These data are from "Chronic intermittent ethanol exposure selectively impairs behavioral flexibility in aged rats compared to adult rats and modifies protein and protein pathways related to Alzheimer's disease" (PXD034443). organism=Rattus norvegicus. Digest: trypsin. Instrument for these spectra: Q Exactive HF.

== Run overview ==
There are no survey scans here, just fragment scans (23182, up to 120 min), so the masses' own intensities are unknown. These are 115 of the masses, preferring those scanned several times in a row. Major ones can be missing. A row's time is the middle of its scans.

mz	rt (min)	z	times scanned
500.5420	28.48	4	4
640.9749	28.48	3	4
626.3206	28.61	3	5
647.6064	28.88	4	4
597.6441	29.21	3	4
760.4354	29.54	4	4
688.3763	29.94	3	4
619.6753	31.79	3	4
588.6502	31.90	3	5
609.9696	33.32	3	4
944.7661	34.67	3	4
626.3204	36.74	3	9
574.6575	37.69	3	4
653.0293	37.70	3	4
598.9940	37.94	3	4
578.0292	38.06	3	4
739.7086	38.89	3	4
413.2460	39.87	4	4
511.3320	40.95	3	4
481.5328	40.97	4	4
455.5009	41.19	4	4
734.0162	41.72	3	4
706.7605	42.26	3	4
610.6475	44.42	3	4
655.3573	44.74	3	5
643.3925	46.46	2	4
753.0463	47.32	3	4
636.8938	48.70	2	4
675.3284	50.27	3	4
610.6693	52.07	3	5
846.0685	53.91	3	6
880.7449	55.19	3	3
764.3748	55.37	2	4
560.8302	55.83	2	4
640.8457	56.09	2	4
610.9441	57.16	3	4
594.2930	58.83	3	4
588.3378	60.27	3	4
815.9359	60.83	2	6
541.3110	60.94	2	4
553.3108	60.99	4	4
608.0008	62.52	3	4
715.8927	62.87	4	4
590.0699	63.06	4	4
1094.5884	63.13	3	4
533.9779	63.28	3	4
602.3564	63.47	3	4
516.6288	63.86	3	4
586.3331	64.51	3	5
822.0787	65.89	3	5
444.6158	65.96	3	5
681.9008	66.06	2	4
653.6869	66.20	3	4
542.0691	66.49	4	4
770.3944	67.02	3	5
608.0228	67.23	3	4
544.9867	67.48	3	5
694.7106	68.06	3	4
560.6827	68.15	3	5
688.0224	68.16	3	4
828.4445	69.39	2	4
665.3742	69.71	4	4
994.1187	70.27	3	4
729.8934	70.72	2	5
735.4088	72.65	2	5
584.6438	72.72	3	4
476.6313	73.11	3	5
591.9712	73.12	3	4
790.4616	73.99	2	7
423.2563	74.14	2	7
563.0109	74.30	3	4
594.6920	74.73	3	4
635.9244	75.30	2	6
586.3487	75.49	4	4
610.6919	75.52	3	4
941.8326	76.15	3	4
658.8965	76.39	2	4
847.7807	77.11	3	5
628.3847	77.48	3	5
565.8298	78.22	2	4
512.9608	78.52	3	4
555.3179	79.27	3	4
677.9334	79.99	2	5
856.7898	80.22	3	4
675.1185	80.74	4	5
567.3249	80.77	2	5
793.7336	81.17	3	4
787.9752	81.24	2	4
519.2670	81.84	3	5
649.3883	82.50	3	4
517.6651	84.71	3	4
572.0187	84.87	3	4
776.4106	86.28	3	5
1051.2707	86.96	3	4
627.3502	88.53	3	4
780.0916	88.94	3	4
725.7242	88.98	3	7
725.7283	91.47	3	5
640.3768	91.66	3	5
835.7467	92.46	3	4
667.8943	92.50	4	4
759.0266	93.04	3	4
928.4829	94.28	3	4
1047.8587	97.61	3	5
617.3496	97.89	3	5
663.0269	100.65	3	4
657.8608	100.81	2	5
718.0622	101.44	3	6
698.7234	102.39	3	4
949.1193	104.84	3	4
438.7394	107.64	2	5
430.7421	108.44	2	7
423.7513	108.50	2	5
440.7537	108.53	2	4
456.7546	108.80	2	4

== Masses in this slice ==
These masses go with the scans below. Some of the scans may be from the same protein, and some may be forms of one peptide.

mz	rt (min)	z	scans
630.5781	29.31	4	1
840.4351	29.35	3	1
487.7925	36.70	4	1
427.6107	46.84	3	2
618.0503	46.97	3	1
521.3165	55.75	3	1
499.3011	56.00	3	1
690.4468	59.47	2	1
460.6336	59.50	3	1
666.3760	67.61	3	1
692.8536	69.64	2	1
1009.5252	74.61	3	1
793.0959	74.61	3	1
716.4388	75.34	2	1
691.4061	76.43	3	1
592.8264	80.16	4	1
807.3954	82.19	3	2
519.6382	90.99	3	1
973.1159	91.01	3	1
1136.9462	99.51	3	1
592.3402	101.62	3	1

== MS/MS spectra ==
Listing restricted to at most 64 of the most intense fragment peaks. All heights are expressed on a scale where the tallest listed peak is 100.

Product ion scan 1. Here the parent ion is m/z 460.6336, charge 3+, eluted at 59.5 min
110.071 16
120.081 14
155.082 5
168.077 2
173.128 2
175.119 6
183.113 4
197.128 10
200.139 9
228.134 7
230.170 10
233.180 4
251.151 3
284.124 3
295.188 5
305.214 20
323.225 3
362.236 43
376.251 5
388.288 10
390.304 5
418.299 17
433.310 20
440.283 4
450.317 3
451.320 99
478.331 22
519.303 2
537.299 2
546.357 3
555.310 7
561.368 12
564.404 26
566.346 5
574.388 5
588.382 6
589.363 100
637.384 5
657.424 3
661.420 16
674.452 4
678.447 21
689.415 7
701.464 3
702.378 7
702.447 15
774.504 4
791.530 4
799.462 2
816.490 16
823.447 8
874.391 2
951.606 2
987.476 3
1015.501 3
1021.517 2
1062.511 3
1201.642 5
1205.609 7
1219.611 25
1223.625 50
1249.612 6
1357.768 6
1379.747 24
Candidate: [+304.2071]-GVQINIK[+304.2071]
Confidence: confident
Source protein: Tyrosine-protein kinase Mer (Mertk, P57097)
Peak assignments: internal VQ-CO (200.139), internal VQ (228.134), whole tag (305.214), b1 (362.236), a2 (433.310), y1 (451.320), a3 (561.368), y2 (564.404), b3 (589.363), y3-NH3 (661.420), a4 (674.452), y3 (678.447), b4 (702.447), y4-NH3 (774.504), y4 (791.530), b5-NH3 (799.462), b5 (816.490)

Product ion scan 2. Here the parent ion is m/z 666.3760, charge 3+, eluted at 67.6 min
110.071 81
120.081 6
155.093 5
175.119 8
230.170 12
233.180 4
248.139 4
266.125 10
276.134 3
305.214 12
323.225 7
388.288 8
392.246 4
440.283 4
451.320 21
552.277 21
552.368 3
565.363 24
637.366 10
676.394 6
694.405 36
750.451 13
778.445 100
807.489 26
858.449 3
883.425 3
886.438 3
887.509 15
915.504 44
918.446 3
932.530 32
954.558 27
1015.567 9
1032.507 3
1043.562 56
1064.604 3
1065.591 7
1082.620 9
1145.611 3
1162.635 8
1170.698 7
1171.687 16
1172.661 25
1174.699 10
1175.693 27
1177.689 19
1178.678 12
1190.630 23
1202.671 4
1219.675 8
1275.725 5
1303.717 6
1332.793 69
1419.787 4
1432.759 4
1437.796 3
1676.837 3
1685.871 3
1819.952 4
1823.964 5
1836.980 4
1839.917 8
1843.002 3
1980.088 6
Candidate: [+304.2071]-SC[+57.0215]LLHQFIENK[+304.2071]
Confidence: confident
Source protein: Ras-related protein Rab-4B (Rab4b, P51146)
Peak assignments: Imm-H (110.071), Imm-F (120.081), internal QF-CO (248.139), internal HQ (266.125), internal QF (276.134), whole tag (305.214), b1 (392.246), y1 (451.320), b2 (552.277), y2 (565.363), a3 (637.366), y3-H2O (676.394), y3 (694.405), a4 (750.451), b4 (778.445), y4 (807.489), a5 (887.509), b5 (915.504), y5 (954.558), a6 (1015.567), b6 (1043.562), y6-H2O (1064.604), y6-NH3 (1065.591), y6 (1082.620), a7 (1162.635), b7 (1190.630), y7 (1219.675), a8 (1275.725), b8 (1303.717), b9 (1432.759)

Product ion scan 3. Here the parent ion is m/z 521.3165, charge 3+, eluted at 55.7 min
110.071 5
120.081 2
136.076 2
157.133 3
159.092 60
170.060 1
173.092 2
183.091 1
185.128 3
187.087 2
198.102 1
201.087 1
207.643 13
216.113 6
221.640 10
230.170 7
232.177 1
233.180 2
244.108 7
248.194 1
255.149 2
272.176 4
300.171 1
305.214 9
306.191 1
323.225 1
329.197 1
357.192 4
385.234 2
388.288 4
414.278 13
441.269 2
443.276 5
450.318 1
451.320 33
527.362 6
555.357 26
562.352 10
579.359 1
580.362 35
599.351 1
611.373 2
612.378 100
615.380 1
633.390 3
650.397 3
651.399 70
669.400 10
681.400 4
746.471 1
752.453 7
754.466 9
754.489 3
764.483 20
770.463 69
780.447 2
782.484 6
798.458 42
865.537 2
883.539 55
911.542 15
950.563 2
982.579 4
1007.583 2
Candidate: [+304.2071]-HLGWLAEK[+304.2071]
Confidence: confident
Source protein: Beta-1-syntrophin (Sntb1, A6HRH8)
Peak assignments: Imm-H (110.071), internal LA-CO (157.133), Imm-W (159.092), internal AE-CO (173.092), internal LA (185.128), internal AE (201.087), internal GW-CO (216.113), b1(2+) (221.640), internal GW (244.108), internal WL-CO (272.176), internal WL (300.171), whole tag (305.214), internal LGW (357.192), a1 (414.278), y1 (451.320), a2 (527.362), b2 (555.357), y2-H2O (562.352), y2 (580.362), b3 (612.378), y3-H2O (633.390), y3 (651.399), y4-H2O (746.471), y4 (764.483), a4 (770.463), b4-H2O (780.447), b4 (798.458), b5 (911.542), y5 (950.563), b6 (982.579), y6 (1007.583)

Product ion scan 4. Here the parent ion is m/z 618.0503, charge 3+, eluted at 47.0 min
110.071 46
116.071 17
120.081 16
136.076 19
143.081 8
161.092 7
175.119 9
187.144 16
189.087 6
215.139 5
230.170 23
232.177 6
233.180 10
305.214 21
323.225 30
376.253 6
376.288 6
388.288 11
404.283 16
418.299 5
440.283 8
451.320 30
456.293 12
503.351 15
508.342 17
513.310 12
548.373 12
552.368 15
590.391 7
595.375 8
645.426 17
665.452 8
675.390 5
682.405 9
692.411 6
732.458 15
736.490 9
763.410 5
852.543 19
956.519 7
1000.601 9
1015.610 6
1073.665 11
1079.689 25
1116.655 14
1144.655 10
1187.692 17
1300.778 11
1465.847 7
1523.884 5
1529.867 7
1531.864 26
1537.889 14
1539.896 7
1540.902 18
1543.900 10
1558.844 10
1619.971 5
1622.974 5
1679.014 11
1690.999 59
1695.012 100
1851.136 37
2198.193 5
Candidate: [+304.2071]-K[+304.2071]DYTALTK[+304.2071]
Confidence: confident
Source protein: Transcriptional regulator ATRX (Atrx, A0A8I6GFB1)
Peak assignments: Imm-Y (136.076), whole tag (305.214), y1 (451.320), y2 (552.368), y3 (665.452), b7-H2O(2+) (692.411), y4 (736.490), b2 (852.543), y6 (1000.601), b3 (1015.610), b4 (1116.655), b5 (1187.692), b6 (1300.778)

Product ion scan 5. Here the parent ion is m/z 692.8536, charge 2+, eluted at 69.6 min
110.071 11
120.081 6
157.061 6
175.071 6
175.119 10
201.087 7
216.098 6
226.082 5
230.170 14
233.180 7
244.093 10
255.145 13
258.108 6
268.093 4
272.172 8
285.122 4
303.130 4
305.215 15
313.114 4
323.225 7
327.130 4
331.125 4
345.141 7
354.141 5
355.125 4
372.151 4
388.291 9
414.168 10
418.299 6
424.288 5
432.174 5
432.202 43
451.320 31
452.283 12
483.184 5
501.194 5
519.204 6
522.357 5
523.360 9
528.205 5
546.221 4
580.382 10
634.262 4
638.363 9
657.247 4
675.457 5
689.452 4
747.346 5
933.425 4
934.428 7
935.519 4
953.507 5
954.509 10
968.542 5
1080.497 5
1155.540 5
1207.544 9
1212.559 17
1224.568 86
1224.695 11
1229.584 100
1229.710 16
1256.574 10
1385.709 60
Candidate: [+304.2071]-FWLSDC[+57.0215]PR
Confidence: confident
Source protein: Ankyrin 1 (Ank1, A0A8I5ZJ94)
Peak assignments: Imm-F (120.081), y1 (175.119), y2-NH3 (255.145), y2 (272.172), whole tag (305.215), a1 (424.288), y3 (432.202), b1 (452.283), y5 (634.262), b2 (638.363), y6 (747.346), y7 (933.425), b5 (953.507)

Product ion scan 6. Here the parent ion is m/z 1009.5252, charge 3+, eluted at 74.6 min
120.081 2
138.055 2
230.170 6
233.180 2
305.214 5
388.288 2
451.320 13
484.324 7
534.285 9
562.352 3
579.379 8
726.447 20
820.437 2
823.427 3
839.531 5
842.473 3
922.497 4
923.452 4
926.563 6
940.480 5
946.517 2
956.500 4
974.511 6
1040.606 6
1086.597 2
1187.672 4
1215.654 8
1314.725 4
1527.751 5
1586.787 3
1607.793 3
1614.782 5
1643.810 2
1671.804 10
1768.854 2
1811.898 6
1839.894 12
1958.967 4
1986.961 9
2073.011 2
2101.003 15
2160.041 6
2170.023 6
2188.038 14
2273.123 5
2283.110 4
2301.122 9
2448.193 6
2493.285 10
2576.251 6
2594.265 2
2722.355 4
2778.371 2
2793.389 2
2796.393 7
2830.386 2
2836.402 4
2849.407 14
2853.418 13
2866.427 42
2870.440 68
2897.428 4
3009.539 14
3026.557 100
Candidate: [+304.2071]-GGDSYRPFAGSQSGPAFNSIFQK[+304.2071]
Confidence: confident
Source protein: VPS8 subunit of CORVET complex (Vps8, A0A8I5XWN5)
Peak assignments: Imm-F (120.081), whole tag (305.214), y1 (451.320), b3 (534.285), y2-NH3 (562.352), y2 (579.379), y3 (726.447), y4 (839.531), b6-NH3 (923.452), y5 (926.563), b6 (940.480), y6 (1040.606), y7 (1187.672), b12 (1527.751), a13 (1586.787), b13 (1614.782), a14 (1643.810), b14 (1671.804), b15 (1768.854), a16 (1811.898), b16 (1839.894), a17 (1958.967), b17 (1986.961), a18 (2073.011), b18 (2101.003), a19 (2160.041), b19-H2O (2170.023), b19 (2188.038), a20 (2273.123), b20-H2O (2283.110), b20 (2301.122), b21 (2448.193), y20 (2493.285), b22 (2576.251), parent (3026.557)

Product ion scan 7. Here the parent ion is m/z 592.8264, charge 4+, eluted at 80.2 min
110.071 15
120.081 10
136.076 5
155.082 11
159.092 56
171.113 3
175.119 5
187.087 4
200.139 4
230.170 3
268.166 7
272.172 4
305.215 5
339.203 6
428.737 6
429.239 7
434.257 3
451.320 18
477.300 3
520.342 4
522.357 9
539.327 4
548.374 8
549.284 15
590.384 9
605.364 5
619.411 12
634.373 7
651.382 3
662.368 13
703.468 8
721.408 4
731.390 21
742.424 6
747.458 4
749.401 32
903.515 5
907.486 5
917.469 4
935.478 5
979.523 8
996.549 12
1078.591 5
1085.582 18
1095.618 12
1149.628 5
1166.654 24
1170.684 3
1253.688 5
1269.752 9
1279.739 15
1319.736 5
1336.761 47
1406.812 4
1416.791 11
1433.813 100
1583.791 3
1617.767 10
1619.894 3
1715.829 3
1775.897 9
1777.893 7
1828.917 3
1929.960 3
Candidate: [+304.2071]-EDLSWPGLAVGNLFHRPR
Confidence: confident
Source protein: Renin receptor (Atp6ap2, Q6AXS4)
Peak assignments: Imm-H (110.071), Imm-F (120.081), internal PG (155.082), Imm-W (159.092), internal GL (171.113), y1 (175.119), internal PGL (268.166), y2 (272.172), whole tag (305.215), internal PGLA (339.203), b1 (434.257), b2 (549.284), a3 (634.373), b3 (662.368), a4 (721.408), b4-H2O (731.390), b4 (749.401), a5 (907.486), b5-H2O (917.469), b5 (935.478), y8-NH3 (979.523), y8 (996.549), y9-NH3 (1078.591), y9 (1095.618), y10-NH3 (1149.628), y10 (1166.654), y11 (1279.739), y12-NH3 (1319.736), y12 (1336.761), y13-NH3 (1416.791), y13 (1433.813), y14 (1619.894)

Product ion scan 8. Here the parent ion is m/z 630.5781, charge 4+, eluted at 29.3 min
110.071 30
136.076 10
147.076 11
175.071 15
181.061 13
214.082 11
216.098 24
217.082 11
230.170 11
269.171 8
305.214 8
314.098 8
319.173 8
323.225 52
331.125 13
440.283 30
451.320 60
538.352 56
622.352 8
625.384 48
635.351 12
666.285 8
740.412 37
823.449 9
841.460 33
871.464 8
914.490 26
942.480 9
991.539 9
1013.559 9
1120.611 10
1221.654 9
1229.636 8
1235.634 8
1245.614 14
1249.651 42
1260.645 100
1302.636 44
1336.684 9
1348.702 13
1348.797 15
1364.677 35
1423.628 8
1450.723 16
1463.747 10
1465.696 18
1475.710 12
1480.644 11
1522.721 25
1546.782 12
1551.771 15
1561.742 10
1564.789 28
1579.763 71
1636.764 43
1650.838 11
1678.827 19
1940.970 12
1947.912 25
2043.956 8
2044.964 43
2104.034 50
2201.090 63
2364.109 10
Candidate: [+304.2071]-SQDPTHPSAPQEVTDSSK[+304.2071]
Confidence: probable
Source protein: Protein phosphatase 6, regulatory subunit 1 (Ppp6r1, A0ABK0LTU6)
Peak assignments: Imm-H (110.071), whole tag (305.214), y1 (451.320), y2 (538.352), y3 (625.384), y4 (740.412), y5-H2O (823.449), y5 (841.460), y10-NH3 (1348.702), b11 (1450.723), a12 (1551.771), b12 (1579.763), a13 (1650.838), b13 (1678.827)

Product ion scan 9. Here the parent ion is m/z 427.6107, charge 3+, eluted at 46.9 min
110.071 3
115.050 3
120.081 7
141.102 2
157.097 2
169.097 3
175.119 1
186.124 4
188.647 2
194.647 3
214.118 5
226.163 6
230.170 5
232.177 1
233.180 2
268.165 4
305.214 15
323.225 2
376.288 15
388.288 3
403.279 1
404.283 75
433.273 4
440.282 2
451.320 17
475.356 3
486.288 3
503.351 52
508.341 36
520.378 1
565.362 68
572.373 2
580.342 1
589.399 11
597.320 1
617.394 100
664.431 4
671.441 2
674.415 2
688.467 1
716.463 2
Candidate: [+304.2071]-VVNVGGK[+304.2071]
Confidence: confident
Source protein: Ras-related protein Rab-4B (Rab4b, P51146)
Peak assignments: internal GG (115.050), internal VG (157.097), internal VN-CO (186.124), internal VN (214.118), y1(2+) (226.163), whole tag (305.214), a1 (376.288), b1 (404.283), y1 (451.320), a2 (475.356), b2 (503.351), y2 (508.341), y3 (565.362), a3 (589.399), b3 (617.394), y4 (664.431), a4 (688.467), b4 (716.463)

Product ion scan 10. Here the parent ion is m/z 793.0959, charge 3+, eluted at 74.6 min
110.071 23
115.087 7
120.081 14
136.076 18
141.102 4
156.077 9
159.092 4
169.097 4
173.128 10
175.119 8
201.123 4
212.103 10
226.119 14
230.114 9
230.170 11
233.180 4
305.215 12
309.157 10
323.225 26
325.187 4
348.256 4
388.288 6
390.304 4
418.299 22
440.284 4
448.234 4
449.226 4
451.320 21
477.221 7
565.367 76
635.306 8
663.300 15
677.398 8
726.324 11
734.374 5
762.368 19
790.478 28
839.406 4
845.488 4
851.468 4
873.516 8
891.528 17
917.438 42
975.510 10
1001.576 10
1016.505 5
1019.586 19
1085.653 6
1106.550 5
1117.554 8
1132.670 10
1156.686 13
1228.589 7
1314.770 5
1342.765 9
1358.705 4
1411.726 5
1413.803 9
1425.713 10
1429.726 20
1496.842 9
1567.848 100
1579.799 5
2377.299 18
Candidate: [+304.2071]-LFPQTQIQTVPNAGHWVH
Confidence: confident
Source protein: sn-1-specific diacylglycerol lipase ABHD11 (Abhd11, A0A8I6AS56)
Peak assignments: Imm-H (110.071), Imm-F (120.081), y1 (156.077), Imm-W (159.092), whole tag (305.215), a1 (390.304), b1 (418.299), internal PNAGH (477.221), b2 (565.367), y5 (635.306), internal PNAGHW (663.300), b4 (790.478), b5-H2O (873.516), b5 (891.528), y8 (917.438), b6-H2O (1001.576), y9 (1016.505), b6 (1019.586), y10 (1117.554), b7 (1132.670), y11-NH3 (1228.589), y12 (1358.705)

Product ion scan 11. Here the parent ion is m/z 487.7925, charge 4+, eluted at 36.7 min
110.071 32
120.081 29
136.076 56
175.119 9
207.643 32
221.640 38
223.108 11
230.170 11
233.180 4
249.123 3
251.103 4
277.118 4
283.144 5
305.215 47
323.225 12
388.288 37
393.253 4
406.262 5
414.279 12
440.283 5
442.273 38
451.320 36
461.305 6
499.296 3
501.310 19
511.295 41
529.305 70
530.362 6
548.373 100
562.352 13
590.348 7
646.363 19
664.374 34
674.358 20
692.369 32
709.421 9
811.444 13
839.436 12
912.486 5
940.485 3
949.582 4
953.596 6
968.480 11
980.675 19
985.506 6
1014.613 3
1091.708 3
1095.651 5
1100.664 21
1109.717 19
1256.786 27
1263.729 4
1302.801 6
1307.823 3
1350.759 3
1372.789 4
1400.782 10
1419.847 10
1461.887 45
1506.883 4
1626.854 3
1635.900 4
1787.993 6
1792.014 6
Candidate: [+304.2071]-HSYFEK[+304.2071]PK[+304.2071]
Confidence: confident
Source protein: Protein Red (Ik, Q66HG8)
Peak assignments: Imm-H (110.071), Imm-F (120.081), Imm-Y (136.076), b1(2+) (221.640), internal SY-CO (223.108), internal FE-CO (249.123), internal SY (251.103), internal FE (277.118), whole tag (305.215), a1 (414.279), b1 (442.273), y1 (451.320), a2 (501.310), b2-H2O (511.295), b2 (529.305), y2-H2O (530.362), y2 (548.373), internal EK[+304.2071] (562.352), a3 (664.374), b3-H2O (674.358), b3 (692.369), internal FEK[+304.2071] (709.421), a4 (811.444), b4 (839.436), a5 (940.485), b5 (968.480), y3 (980.675), y4-H2O (1091.708), y4 (1109.717), y5 (1256.786), a6 (1372.789), b6 (1400.782), y6 (1419.847), y7 (1506.883)

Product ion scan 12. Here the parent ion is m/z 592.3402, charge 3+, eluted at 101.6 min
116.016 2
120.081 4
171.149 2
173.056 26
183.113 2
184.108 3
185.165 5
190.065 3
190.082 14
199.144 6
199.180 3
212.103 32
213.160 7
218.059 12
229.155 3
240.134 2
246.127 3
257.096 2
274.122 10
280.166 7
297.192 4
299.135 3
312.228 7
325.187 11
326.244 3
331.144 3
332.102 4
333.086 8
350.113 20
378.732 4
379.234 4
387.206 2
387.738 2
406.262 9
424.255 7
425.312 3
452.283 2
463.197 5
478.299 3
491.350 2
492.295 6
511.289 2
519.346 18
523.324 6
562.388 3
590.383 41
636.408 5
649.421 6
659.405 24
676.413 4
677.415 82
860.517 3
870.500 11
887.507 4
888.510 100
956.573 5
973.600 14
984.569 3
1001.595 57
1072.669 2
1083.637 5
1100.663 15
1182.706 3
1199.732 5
Candidate: [+304.2071]-TLASPNIVVILC[+57.0215]GN
Confidence: confident
Source protein: Ras-related protein Rab-4B (Rab4b, P51146)
Peak assignments: internal VV-CO (171.149), y2-NH3 (173.056), internal PN-CO (184.108), internal IV-CO (185.165), internal C[+57.0215]G-CO (190.065), y2 (190.082), internal VV (199.144), internal PN (212.103), internal IV (213.160), internal C[+57.0215]G (218.059), internal LC[+57.0215]-CO (246.127), internal LC[+57.0215] (274.122), internal SPN (299.135), internal IVV (312.228), internal PNI (325.187), internal VIL (326.244), internal LC[+57.0215]G (331.144), y3-H2O (332.102), y3-NH3 (333.086), y3 (350.113), internal ILC[+57.0215] (387.206), b1 (406.262), internal PNIV (424.255), internal IVVI (425.312), y4 (463.197), a2 (491.350), b2 (519.346), internal PNIVV (523.324), a3 (562.388), b3 (590.383), internal PNIVVI (636.408), a4 (649.421), b4-H2O (659.405), b4 (677.415), a6 (860.517), b6-H2O (870.500), y8 (887.507), b6 (888.510), a7 (973.600), b7-NH3 (984.569), b7 (1001.595), a8 (1072.669), b8-NH3 (1083.637), b8 (1100.663), b9-NH3 (1182.706), b9 (1199.732)

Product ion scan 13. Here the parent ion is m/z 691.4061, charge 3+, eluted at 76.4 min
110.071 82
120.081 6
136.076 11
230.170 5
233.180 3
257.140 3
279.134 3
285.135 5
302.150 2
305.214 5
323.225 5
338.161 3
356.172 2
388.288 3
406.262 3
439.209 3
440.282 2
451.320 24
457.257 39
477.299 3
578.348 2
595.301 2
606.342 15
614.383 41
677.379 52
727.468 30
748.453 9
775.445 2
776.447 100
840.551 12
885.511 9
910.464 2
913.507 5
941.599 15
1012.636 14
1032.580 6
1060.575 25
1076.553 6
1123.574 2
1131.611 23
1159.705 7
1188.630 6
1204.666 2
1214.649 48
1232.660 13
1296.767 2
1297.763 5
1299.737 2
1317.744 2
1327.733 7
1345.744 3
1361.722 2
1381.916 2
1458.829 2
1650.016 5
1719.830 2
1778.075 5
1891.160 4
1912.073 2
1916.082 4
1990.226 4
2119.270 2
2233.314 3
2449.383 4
Candidate: [+304.2071]-TAEAVHFATLLYK[+304.2071]
Confidence: confident
Source protein: Ankyrin 1 (Ank1, A0A8I5ZJ94)
Peak assignments: Imm-H (110.071), Imm-F (120.081), Imm-Y (136.076), internal HF-CO (257.140), internal HF (285.135), whole tag (305.214), internal HFA (356.172), b1 (406.262), y1 (451.320), b6(2+) (457.257), b2 (477.299), a3 (578.348), b3 (606.342), y2 (614.383), b4 (677.379), y3 (727.468), a5 (748.453), b5 (776.447), y4 (840.551), a6 (885.511), b6 (913.507), y5 (941.599), y6 (1012.636), a7 (1032.580), b7 (1060.575), b8 (1131.611), y7 (1159.705), a9 (1204.666), b9-H2O (1214.649), b9 (1232.660), y8 (1296.767), a10 (1317.744), b10-H2O (1327.733), b10 (1345.744), b11 (1458.829)

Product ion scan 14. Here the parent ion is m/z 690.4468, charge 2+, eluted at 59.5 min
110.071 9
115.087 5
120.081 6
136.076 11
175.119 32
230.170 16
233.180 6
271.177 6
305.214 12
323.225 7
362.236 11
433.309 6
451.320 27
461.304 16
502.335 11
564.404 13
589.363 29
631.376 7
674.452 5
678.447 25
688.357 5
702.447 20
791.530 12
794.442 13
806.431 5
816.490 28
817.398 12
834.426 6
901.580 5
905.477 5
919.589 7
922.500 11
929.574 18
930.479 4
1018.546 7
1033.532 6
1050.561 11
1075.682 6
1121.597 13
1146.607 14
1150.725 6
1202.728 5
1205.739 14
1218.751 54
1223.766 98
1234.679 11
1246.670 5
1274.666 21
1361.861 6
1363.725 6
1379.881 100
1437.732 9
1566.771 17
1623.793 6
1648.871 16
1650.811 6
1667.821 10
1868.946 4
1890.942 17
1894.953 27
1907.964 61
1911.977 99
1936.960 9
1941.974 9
The same neutral mass as scan 1, in a different charge state and at about the same time. The peaks in common include scan 1's b1, b3, b4, b5, y1, y2, y3 and y4.
Candidate: [+304.2071]-GVQINIK[+304.2071]
Confidence: confident
Source protein: Tyrosine-protein kinase Mer (Mertk, P57097)
Peak assignments: whole tag (305.214), b1 (362.236), a2 (433.309), y1 (451.320), b2 (461.304), y2 (564.404), b3 (589.363), a4 (674.452), y3 (678.447), b4 (702.447), y4 (791.530), b5 (816.490), a6 (901.580), y5 (919.589), b6 (929.574), parent (1379.881)

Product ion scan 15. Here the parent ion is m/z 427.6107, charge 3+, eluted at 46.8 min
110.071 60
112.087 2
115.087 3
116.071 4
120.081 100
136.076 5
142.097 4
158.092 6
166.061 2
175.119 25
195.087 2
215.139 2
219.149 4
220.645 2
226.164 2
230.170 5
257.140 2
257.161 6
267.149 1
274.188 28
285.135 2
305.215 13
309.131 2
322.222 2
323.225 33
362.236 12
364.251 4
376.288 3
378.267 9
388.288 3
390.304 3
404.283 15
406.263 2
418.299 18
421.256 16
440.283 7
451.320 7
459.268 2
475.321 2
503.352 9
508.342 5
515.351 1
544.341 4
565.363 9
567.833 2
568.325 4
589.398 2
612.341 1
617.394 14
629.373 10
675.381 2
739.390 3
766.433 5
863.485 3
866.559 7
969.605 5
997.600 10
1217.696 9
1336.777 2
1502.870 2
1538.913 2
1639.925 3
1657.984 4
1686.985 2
Same precursor as scan 9 and at about the same time. The peaks in common include scan 9's b1, b2, b3, y1, y1(2+), y2 and y3.
Candidate: [+304.2071]-VVNVGGK[+304.2071]
Confidence: probable
Source protein: Ras-related protein Rab-4B (Rab4b, P51146)
Peak assignments: y1(2+) (226.164), whole tag (305.215), a1 (376.288), b1 (404.283), y1 (451.320), b2 (503.352), y2 (508.342), y3 (565.363), a3 (589.398), b3 (617.394)

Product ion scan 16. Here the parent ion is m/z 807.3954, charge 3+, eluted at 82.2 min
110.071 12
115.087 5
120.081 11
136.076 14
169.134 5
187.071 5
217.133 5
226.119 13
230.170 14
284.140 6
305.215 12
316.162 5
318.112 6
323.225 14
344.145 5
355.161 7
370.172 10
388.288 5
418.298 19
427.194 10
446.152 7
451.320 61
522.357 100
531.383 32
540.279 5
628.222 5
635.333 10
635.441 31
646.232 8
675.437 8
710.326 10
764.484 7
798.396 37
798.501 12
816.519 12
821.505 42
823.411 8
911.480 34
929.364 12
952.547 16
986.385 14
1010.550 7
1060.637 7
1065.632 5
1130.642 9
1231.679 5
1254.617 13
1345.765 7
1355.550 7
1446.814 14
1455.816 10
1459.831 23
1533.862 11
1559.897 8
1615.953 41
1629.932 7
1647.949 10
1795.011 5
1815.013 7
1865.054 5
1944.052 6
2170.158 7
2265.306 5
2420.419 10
Candidate: EATNDDPWGPSGQLMGEIAK[+304.2071]
Confidence: confident
Source protein: Clathrin interactor 1 (Clint1, A0A0G2JW94)
Peak assignments: whole tag (305.215), internal MGE (318.112), internal PSGQ (370.172), internal TNDD (446.152), y1 (451.320), y2 (522.357), b6-H2O (628.222), y3 (635.441), b6 (646.232), y4 (764.484), y5 (821.505), b8 (929.364), y6 (952.547), b9 (986.385), y7 (1065.632), b13 (1355.550)

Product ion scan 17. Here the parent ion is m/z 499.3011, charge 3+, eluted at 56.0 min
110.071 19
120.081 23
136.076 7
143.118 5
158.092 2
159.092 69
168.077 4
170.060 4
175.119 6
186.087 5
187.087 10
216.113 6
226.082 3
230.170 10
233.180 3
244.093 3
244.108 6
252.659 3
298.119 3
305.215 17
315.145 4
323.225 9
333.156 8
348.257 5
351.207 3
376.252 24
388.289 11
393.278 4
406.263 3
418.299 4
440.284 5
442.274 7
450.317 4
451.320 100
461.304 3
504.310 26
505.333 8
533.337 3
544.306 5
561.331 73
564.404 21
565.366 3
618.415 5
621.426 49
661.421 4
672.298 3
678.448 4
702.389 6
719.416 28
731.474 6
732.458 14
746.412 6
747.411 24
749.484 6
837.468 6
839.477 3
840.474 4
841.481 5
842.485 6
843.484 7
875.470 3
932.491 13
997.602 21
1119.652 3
Candidate: [+304.2071]-AQGWQGLK[+304.2071]
Confidence: confident
Source protein: Peptidyl-prolyl cis-trans isomerase D (Ppid, Q6DGG0)
Peak assignments: internal QG-CO (158.092), Imm-W (159.092), internal QG (186.087), internal GW-CO (216.113), internal GW (244.108), whole tag (305.215), internal WQ (315.145), a1 (348.257), b1 (376.252), y1 (451.320), b2 (504.310), a3 (533.337), b3-NH3 (544.306), b3 (561.331), y2 (564.404), y3 (621.426), a4 (719.416), y4-H2O (731.474), y4-NH3 (732.458), b4 (747.411), y4 (749.484), b5 (875.470), b6 (932.491)

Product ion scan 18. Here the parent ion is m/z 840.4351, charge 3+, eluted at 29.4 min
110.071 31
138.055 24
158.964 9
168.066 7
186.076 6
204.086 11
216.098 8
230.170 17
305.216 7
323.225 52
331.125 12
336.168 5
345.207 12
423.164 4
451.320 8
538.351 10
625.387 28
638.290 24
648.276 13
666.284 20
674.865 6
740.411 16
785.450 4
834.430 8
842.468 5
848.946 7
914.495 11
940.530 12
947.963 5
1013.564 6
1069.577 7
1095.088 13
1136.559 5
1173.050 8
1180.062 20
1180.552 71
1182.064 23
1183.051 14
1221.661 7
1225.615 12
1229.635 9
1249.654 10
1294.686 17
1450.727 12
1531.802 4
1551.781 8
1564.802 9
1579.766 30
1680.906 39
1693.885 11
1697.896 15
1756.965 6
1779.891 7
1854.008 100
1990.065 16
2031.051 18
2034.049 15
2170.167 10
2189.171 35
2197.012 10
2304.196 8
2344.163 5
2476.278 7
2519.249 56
Same neutral mass as scan 8, at another charge and at about the same time. The peaks in common include that scan's b11, b12, y1, y2, y3 and y4.
Candidate: [+304.2071]-SQDPTHPSAPQEVTDSSK[+304.2071]
Confidence: probable
Source protein: Protein phosphatase 6, regulatory subunit 1 (Ppp6r1, A0ABK0LTU6)
Peak assignments: Imm-H (110.071), whole tag (305.216), internal PTH (336.168), y1 (451.320), y2 (538.351), y3 (625.387), y4 (740.411), parent-H2O(3+) (834.430), y6 (940.530), b15(2+) (947.963), y7 (1069.577), b8-H2O (1136.559), b9 (1225.615), y9 (1294.686), b11 (1450.727), y12-H2O (1531.802), a12 (1551.781), b12 (1579.766), b14 (1779.891)

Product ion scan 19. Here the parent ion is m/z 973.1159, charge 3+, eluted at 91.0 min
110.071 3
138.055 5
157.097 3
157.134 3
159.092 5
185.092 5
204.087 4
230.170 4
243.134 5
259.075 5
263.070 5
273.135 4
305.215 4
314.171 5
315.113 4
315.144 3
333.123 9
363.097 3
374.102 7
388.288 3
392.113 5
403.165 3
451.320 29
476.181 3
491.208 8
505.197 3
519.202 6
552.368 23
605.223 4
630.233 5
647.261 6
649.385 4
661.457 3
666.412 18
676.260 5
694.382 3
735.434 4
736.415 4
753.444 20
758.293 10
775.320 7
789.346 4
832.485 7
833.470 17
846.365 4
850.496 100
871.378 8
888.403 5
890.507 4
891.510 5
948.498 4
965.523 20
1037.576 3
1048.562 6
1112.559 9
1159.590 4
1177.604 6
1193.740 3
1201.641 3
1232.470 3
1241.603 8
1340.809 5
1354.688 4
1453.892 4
Candidate: MSNWQGAIDSC[+57.0215]LEALEM[+15.9949]DPSNTK[+304.2071]
Confidence: confident
Source protein: Peptidyl-prolyl cis-trans isomerase D (Ppid, Q6DGG0)
Peak assignments: internal PS-CO (157.097), Imm-W (159.092), internal PS (185.092), internal LE (243.134), internal M[+15.9949]D (263.070), whole tag (305.215), internal LEA (314.171), b3-H2O (315.113), internal WQ (315.144), b3 (333.123), internal DSC[+57.0215] (363.097), internal EM[+15.9949]D-H2O (374.102), internal EM[+15.9949]D (392.113), internal C[+57.0215]LE (403.165), y1 (451.320), internal IDSC[+57.0215] (476.181), a4 (491.208), internal LEM[+15.9949]D (505.197), b4 (519.202), y2 (552.368), b5-NH3 (630.233), b5 (647.261), y3-NH3 (649.385), y3 (666.412), y4-H2O (735.434), y4-NH3 (736.415), y4 (753.444), b7-NH3 (758.293), b7 (775.320), y5-H2O (832.485), y5-NH3 (833.470), y5 (850.496), b8-NH3 (871.378), b8 (888.403), y6-NH3 (948.498), y6 (965.523), y7-CH4SO (1048.562), y7 (1112.559), y8-CH4SO (1177.604), y8 (1241.603), y9 (1354.688)

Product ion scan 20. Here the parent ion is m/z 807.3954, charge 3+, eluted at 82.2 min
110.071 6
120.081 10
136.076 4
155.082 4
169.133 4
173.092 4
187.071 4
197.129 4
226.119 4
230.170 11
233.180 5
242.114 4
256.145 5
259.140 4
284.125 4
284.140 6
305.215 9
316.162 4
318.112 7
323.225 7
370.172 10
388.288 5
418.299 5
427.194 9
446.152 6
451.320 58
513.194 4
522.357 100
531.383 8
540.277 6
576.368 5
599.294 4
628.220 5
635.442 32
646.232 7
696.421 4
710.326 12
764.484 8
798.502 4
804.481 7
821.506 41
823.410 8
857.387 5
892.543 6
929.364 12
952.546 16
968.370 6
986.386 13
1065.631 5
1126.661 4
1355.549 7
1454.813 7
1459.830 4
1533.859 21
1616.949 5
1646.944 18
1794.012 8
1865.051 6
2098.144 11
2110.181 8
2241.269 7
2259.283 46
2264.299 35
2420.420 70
The same precursor as scan 16 and at about the same time. Shared peaks include that scan's b13, y1, y2, y3, y4, y5, y6 and y7.
Candidate: EATNDDPWGPSGQLMGEIAK[+304.2071]
Confidence: confident
Source protein: Clathrin interactor 1 (Clint1, A0A0G2JW94)
Peak assignments: internal GP (155.082), a2 (173.092), internal GE (187.071), internal GPS (242.114), internal PW-CO (256.145), b3-H2O (284.125), internal PW (284.140), whole tag (305.215), internal MGE (318.112), internal PSGQ (370.172), internal TNDD (446.152), y1 (451.320), b5-H2O (513.194), y2 (522.357), b6-H2O (628.220), y3 (635.442), b6 (646.232), y4 (764.484), y5-NH3 (804.481), y5 (821.506), b8 (929.364), y6 (952.546), b9-H2O (968.370), b9 (986.386), y7 (1065.631), b13 (1355.549)

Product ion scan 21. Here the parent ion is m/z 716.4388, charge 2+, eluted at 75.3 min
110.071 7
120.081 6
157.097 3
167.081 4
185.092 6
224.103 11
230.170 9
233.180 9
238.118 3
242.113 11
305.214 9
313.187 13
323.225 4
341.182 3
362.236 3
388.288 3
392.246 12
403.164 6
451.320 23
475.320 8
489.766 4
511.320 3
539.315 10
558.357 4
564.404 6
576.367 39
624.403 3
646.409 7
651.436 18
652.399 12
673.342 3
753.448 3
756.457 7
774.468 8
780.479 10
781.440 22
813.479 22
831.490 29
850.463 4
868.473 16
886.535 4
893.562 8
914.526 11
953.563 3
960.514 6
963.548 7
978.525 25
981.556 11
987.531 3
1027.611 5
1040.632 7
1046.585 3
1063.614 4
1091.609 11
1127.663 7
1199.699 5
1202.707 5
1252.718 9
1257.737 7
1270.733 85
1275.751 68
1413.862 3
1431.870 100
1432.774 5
Candidate: [+304.2071]-SFLESLK[+304.2071]
Confidence: confident
Source protein: Phenazine biosynthesis-like domain-containing protein (Pbld, Q68G31)
Peak assignments: Imm-F (120.081), whole tag (305.214), b1 (392.246), y1 (451.320), a2 (511.320), b2 (539.315), y2 (564.404), a3 (624.403), y3 (651.436), b3 (652.399), a4 (753.448), y4 (780.479), b4 (781.440), b5-H2O (850.463), b5 (868.473), y5 (893.562), a6 (953.563), b6-H2O (963.548), b6 (981.556), y6 (1040.632), parent (1431.870)

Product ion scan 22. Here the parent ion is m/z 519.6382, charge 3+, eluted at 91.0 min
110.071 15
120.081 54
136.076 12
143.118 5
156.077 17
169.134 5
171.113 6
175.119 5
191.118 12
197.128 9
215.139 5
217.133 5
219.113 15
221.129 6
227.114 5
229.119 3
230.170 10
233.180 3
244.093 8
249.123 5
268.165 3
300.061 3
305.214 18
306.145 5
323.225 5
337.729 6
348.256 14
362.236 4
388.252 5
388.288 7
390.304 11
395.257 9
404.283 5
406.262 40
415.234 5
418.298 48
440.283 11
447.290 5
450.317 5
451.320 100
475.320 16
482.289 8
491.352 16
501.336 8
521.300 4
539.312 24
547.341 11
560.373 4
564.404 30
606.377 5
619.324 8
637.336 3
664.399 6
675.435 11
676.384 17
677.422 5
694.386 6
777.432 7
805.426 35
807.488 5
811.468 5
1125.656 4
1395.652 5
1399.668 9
Candidate: FALTFGLDQIK[+304.2071]
Confidence: possible
Lower-ranked matches: FALTFGLDQLK[+304.2071], possible
I/L variants: identical fragment masses.
Source protein: Cohesin subunit SA (Stag1, A0A8I6ADB5)
Peak assignments for the first candidate: Imm-F (120.081), a2 (191.118), b2 (219.113), whole tag (305.214), internal TFG (306.145), b4-H2O (415.234), y1 (451.320), y2 (564.404), b6-H2O (619.324), b6 (637.336), y3-NH3 (675.435), y4 (807.488)

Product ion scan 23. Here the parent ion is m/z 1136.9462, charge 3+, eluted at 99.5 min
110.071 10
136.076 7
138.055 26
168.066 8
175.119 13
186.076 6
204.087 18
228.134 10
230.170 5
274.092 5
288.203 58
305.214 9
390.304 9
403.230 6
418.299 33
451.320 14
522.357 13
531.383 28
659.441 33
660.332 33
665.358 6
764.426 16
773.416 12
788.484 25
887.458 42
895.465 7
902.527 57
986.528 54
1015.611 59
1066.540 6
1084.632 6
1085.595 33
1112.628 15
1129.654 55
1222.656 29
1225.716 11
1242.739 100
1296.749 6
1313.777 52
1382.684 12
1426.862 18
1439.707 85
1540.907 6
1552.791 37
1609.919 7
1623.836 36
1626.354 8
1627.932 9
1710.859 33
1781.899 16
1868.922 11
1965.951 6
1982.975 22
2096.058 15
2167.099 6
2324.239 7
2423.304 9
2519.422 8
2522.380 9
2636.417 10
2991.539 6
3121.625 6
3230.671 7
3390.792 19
Candidate: [+304.2071]-IIQENLNLALNSASAIGC[+57.0215]HVVNIGAEDLR
Confidence: confident
Source protein: Plastin-3 (Pls3, Q63598)
Peak assignments: Imm-H (110.071), y1 (175.119), internal NL (228.134), y2 (288.203), whole tag (305.214), a1 (390.304), y3 (403.230), b1 (418.299), b2 (531.383), b3 (659.441), y6 (660.332), y7 (773.416), b4 (788.484), y8 (887.458), b5 (902.527), y9 (986.528), b6 (1015.611), y10 (1085.595), b7-NH3 (1112.628), b7 (1129.654), y11 (1222.656), b8-NH3 (1225.716), b8 (1242.739), b9-NH3 (1296.749), b9 (1313.777), y12 (1382.684), b10 (1426.862), y13 (1439.707), b11 (1540.907), y14 (1552.791), b12-H2O (1609.919), y15 (1623.836), b12 (1627.932), y16 (1710.859), y17 (1781.899), y18 (1868.922), y19-NH3 (1965.951), y19 (1982.975), y20 (2096.058), y21 (2167.099), b19 (2324.239), b20 (2423.304), b21 (2522.380), b22 (2636.417), y28 (2991.539), b27 (3121.625)

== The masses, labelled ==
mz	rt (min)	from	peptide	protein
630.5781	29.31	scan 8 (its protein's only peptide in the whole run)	[+304.2071]-SQDPTHPSAPQEVTDSSK[+304.2071]	Ppp6r1 (rests on one peptide)
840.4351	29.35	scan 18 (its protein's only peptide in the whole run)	[+304.2071]-SQDPTHPSAPQEVTDSSK[+304.2071]	Ppp6r1 (rests on one peptide)
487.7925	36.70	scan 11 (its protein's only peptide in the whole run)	[+304.2071]-HSYFEK[+304.2071]PK[+304.2071]	Ik (rests on one peptide)
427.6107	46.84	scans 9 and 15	[+304.2071]-VVNVGGK[+304.2071]	Rab4b
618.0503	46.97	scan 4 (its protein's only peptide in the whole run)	[+304.2071]-K[+304.2071]DYTALTK[+304.2071]	Atrx (rests on one peptide)
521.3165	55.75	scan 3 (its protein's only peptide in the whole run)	[+304.2071]-HLGWLAEK[+304.2071]	Sntb1 (rests on one peptide)
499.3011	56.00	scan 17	[+304.2071]-AQGWQGLK[+304.2071]	Ppid
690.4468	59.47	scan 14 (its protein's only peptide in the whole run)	[+304.2071]-GVQINIK[+304.2071]	Mertk (rests on one peptide)
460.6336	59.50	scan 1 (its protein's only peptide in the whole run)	[+304.2071]-GVQINIK[+304.2071]	Mertk (rests on one peptide)
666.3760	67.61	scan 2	[+304.2071]-SC[+57.0215]LLHQFIENK[+304.2071]	Rab4b
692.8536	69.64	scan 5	[+304.2071]-FWLSDC[+57.0215]PR	Ank1
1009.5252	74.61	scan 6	[+304.2071]-GGDSYRPFAGSQSGPAFNSIFQK[+304.2071]	Vps8
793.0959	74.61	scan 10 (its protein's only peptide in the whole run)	[+304.2071]-LFPQTQIQTVPNAGHWVH	Abhd11 (rests on one peptide)
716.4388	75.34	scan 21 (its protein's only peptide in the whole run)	[+304.2071]-SFLESLK[+304.2071]	Pbld (rests on one peptide)
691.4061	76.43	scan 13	[+304.2071]-TAEAVHFATLLYK[+304.2071]	Ank1
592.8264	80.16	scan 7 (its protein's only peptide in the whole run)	[+304.2071]-EDLSWPGLAVGNLFHRPR	Atp6ap2 (rests on one peptide)
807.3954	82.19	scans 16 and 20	EATNDDPWGPSGQLMGEIAK[+304.2071]	Clint1
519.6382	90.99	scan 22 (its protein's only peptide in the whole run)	FALTFGLDQIK[+304.2071] (I or L uncertain)	Stag1 (rests on one peptide)
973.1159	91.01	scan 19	MSNWQGAIDSC[+57.0215]LEALEM[+15.9949]DPSNTK[+304.2071]	Ppid
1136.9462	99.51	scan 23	[+304.2071]-IIQENLNLALNSASAIGC[+57.0215]HVVNIGAEDLR	Pls3
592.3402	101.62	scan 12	[+304.2071]-TLASPNIVVILC[+57.0215]GN	Rab4b

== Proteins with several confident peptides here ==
- Scans 2, 9, 12 and 15: 3 peptides of Ras-related protein Rab-4B (Rab4b, P51146). These scans cover residues 22-32, 49-55 and 108-121 of its 213 residues.
- Scans 5 and 13: 2 peptides of Ankyrin 1 (Ank1, A0A8I5ZJ94). These scans cover residues 1252-1272 of its 1908 residues.
- Scans 17 and 19: 2 peptides of Peptidyl-prolyl cis-trans isomerase D (Ppid, Q6DGG0). These scans cover residues 286-308 and 314-321 of its 370 residues.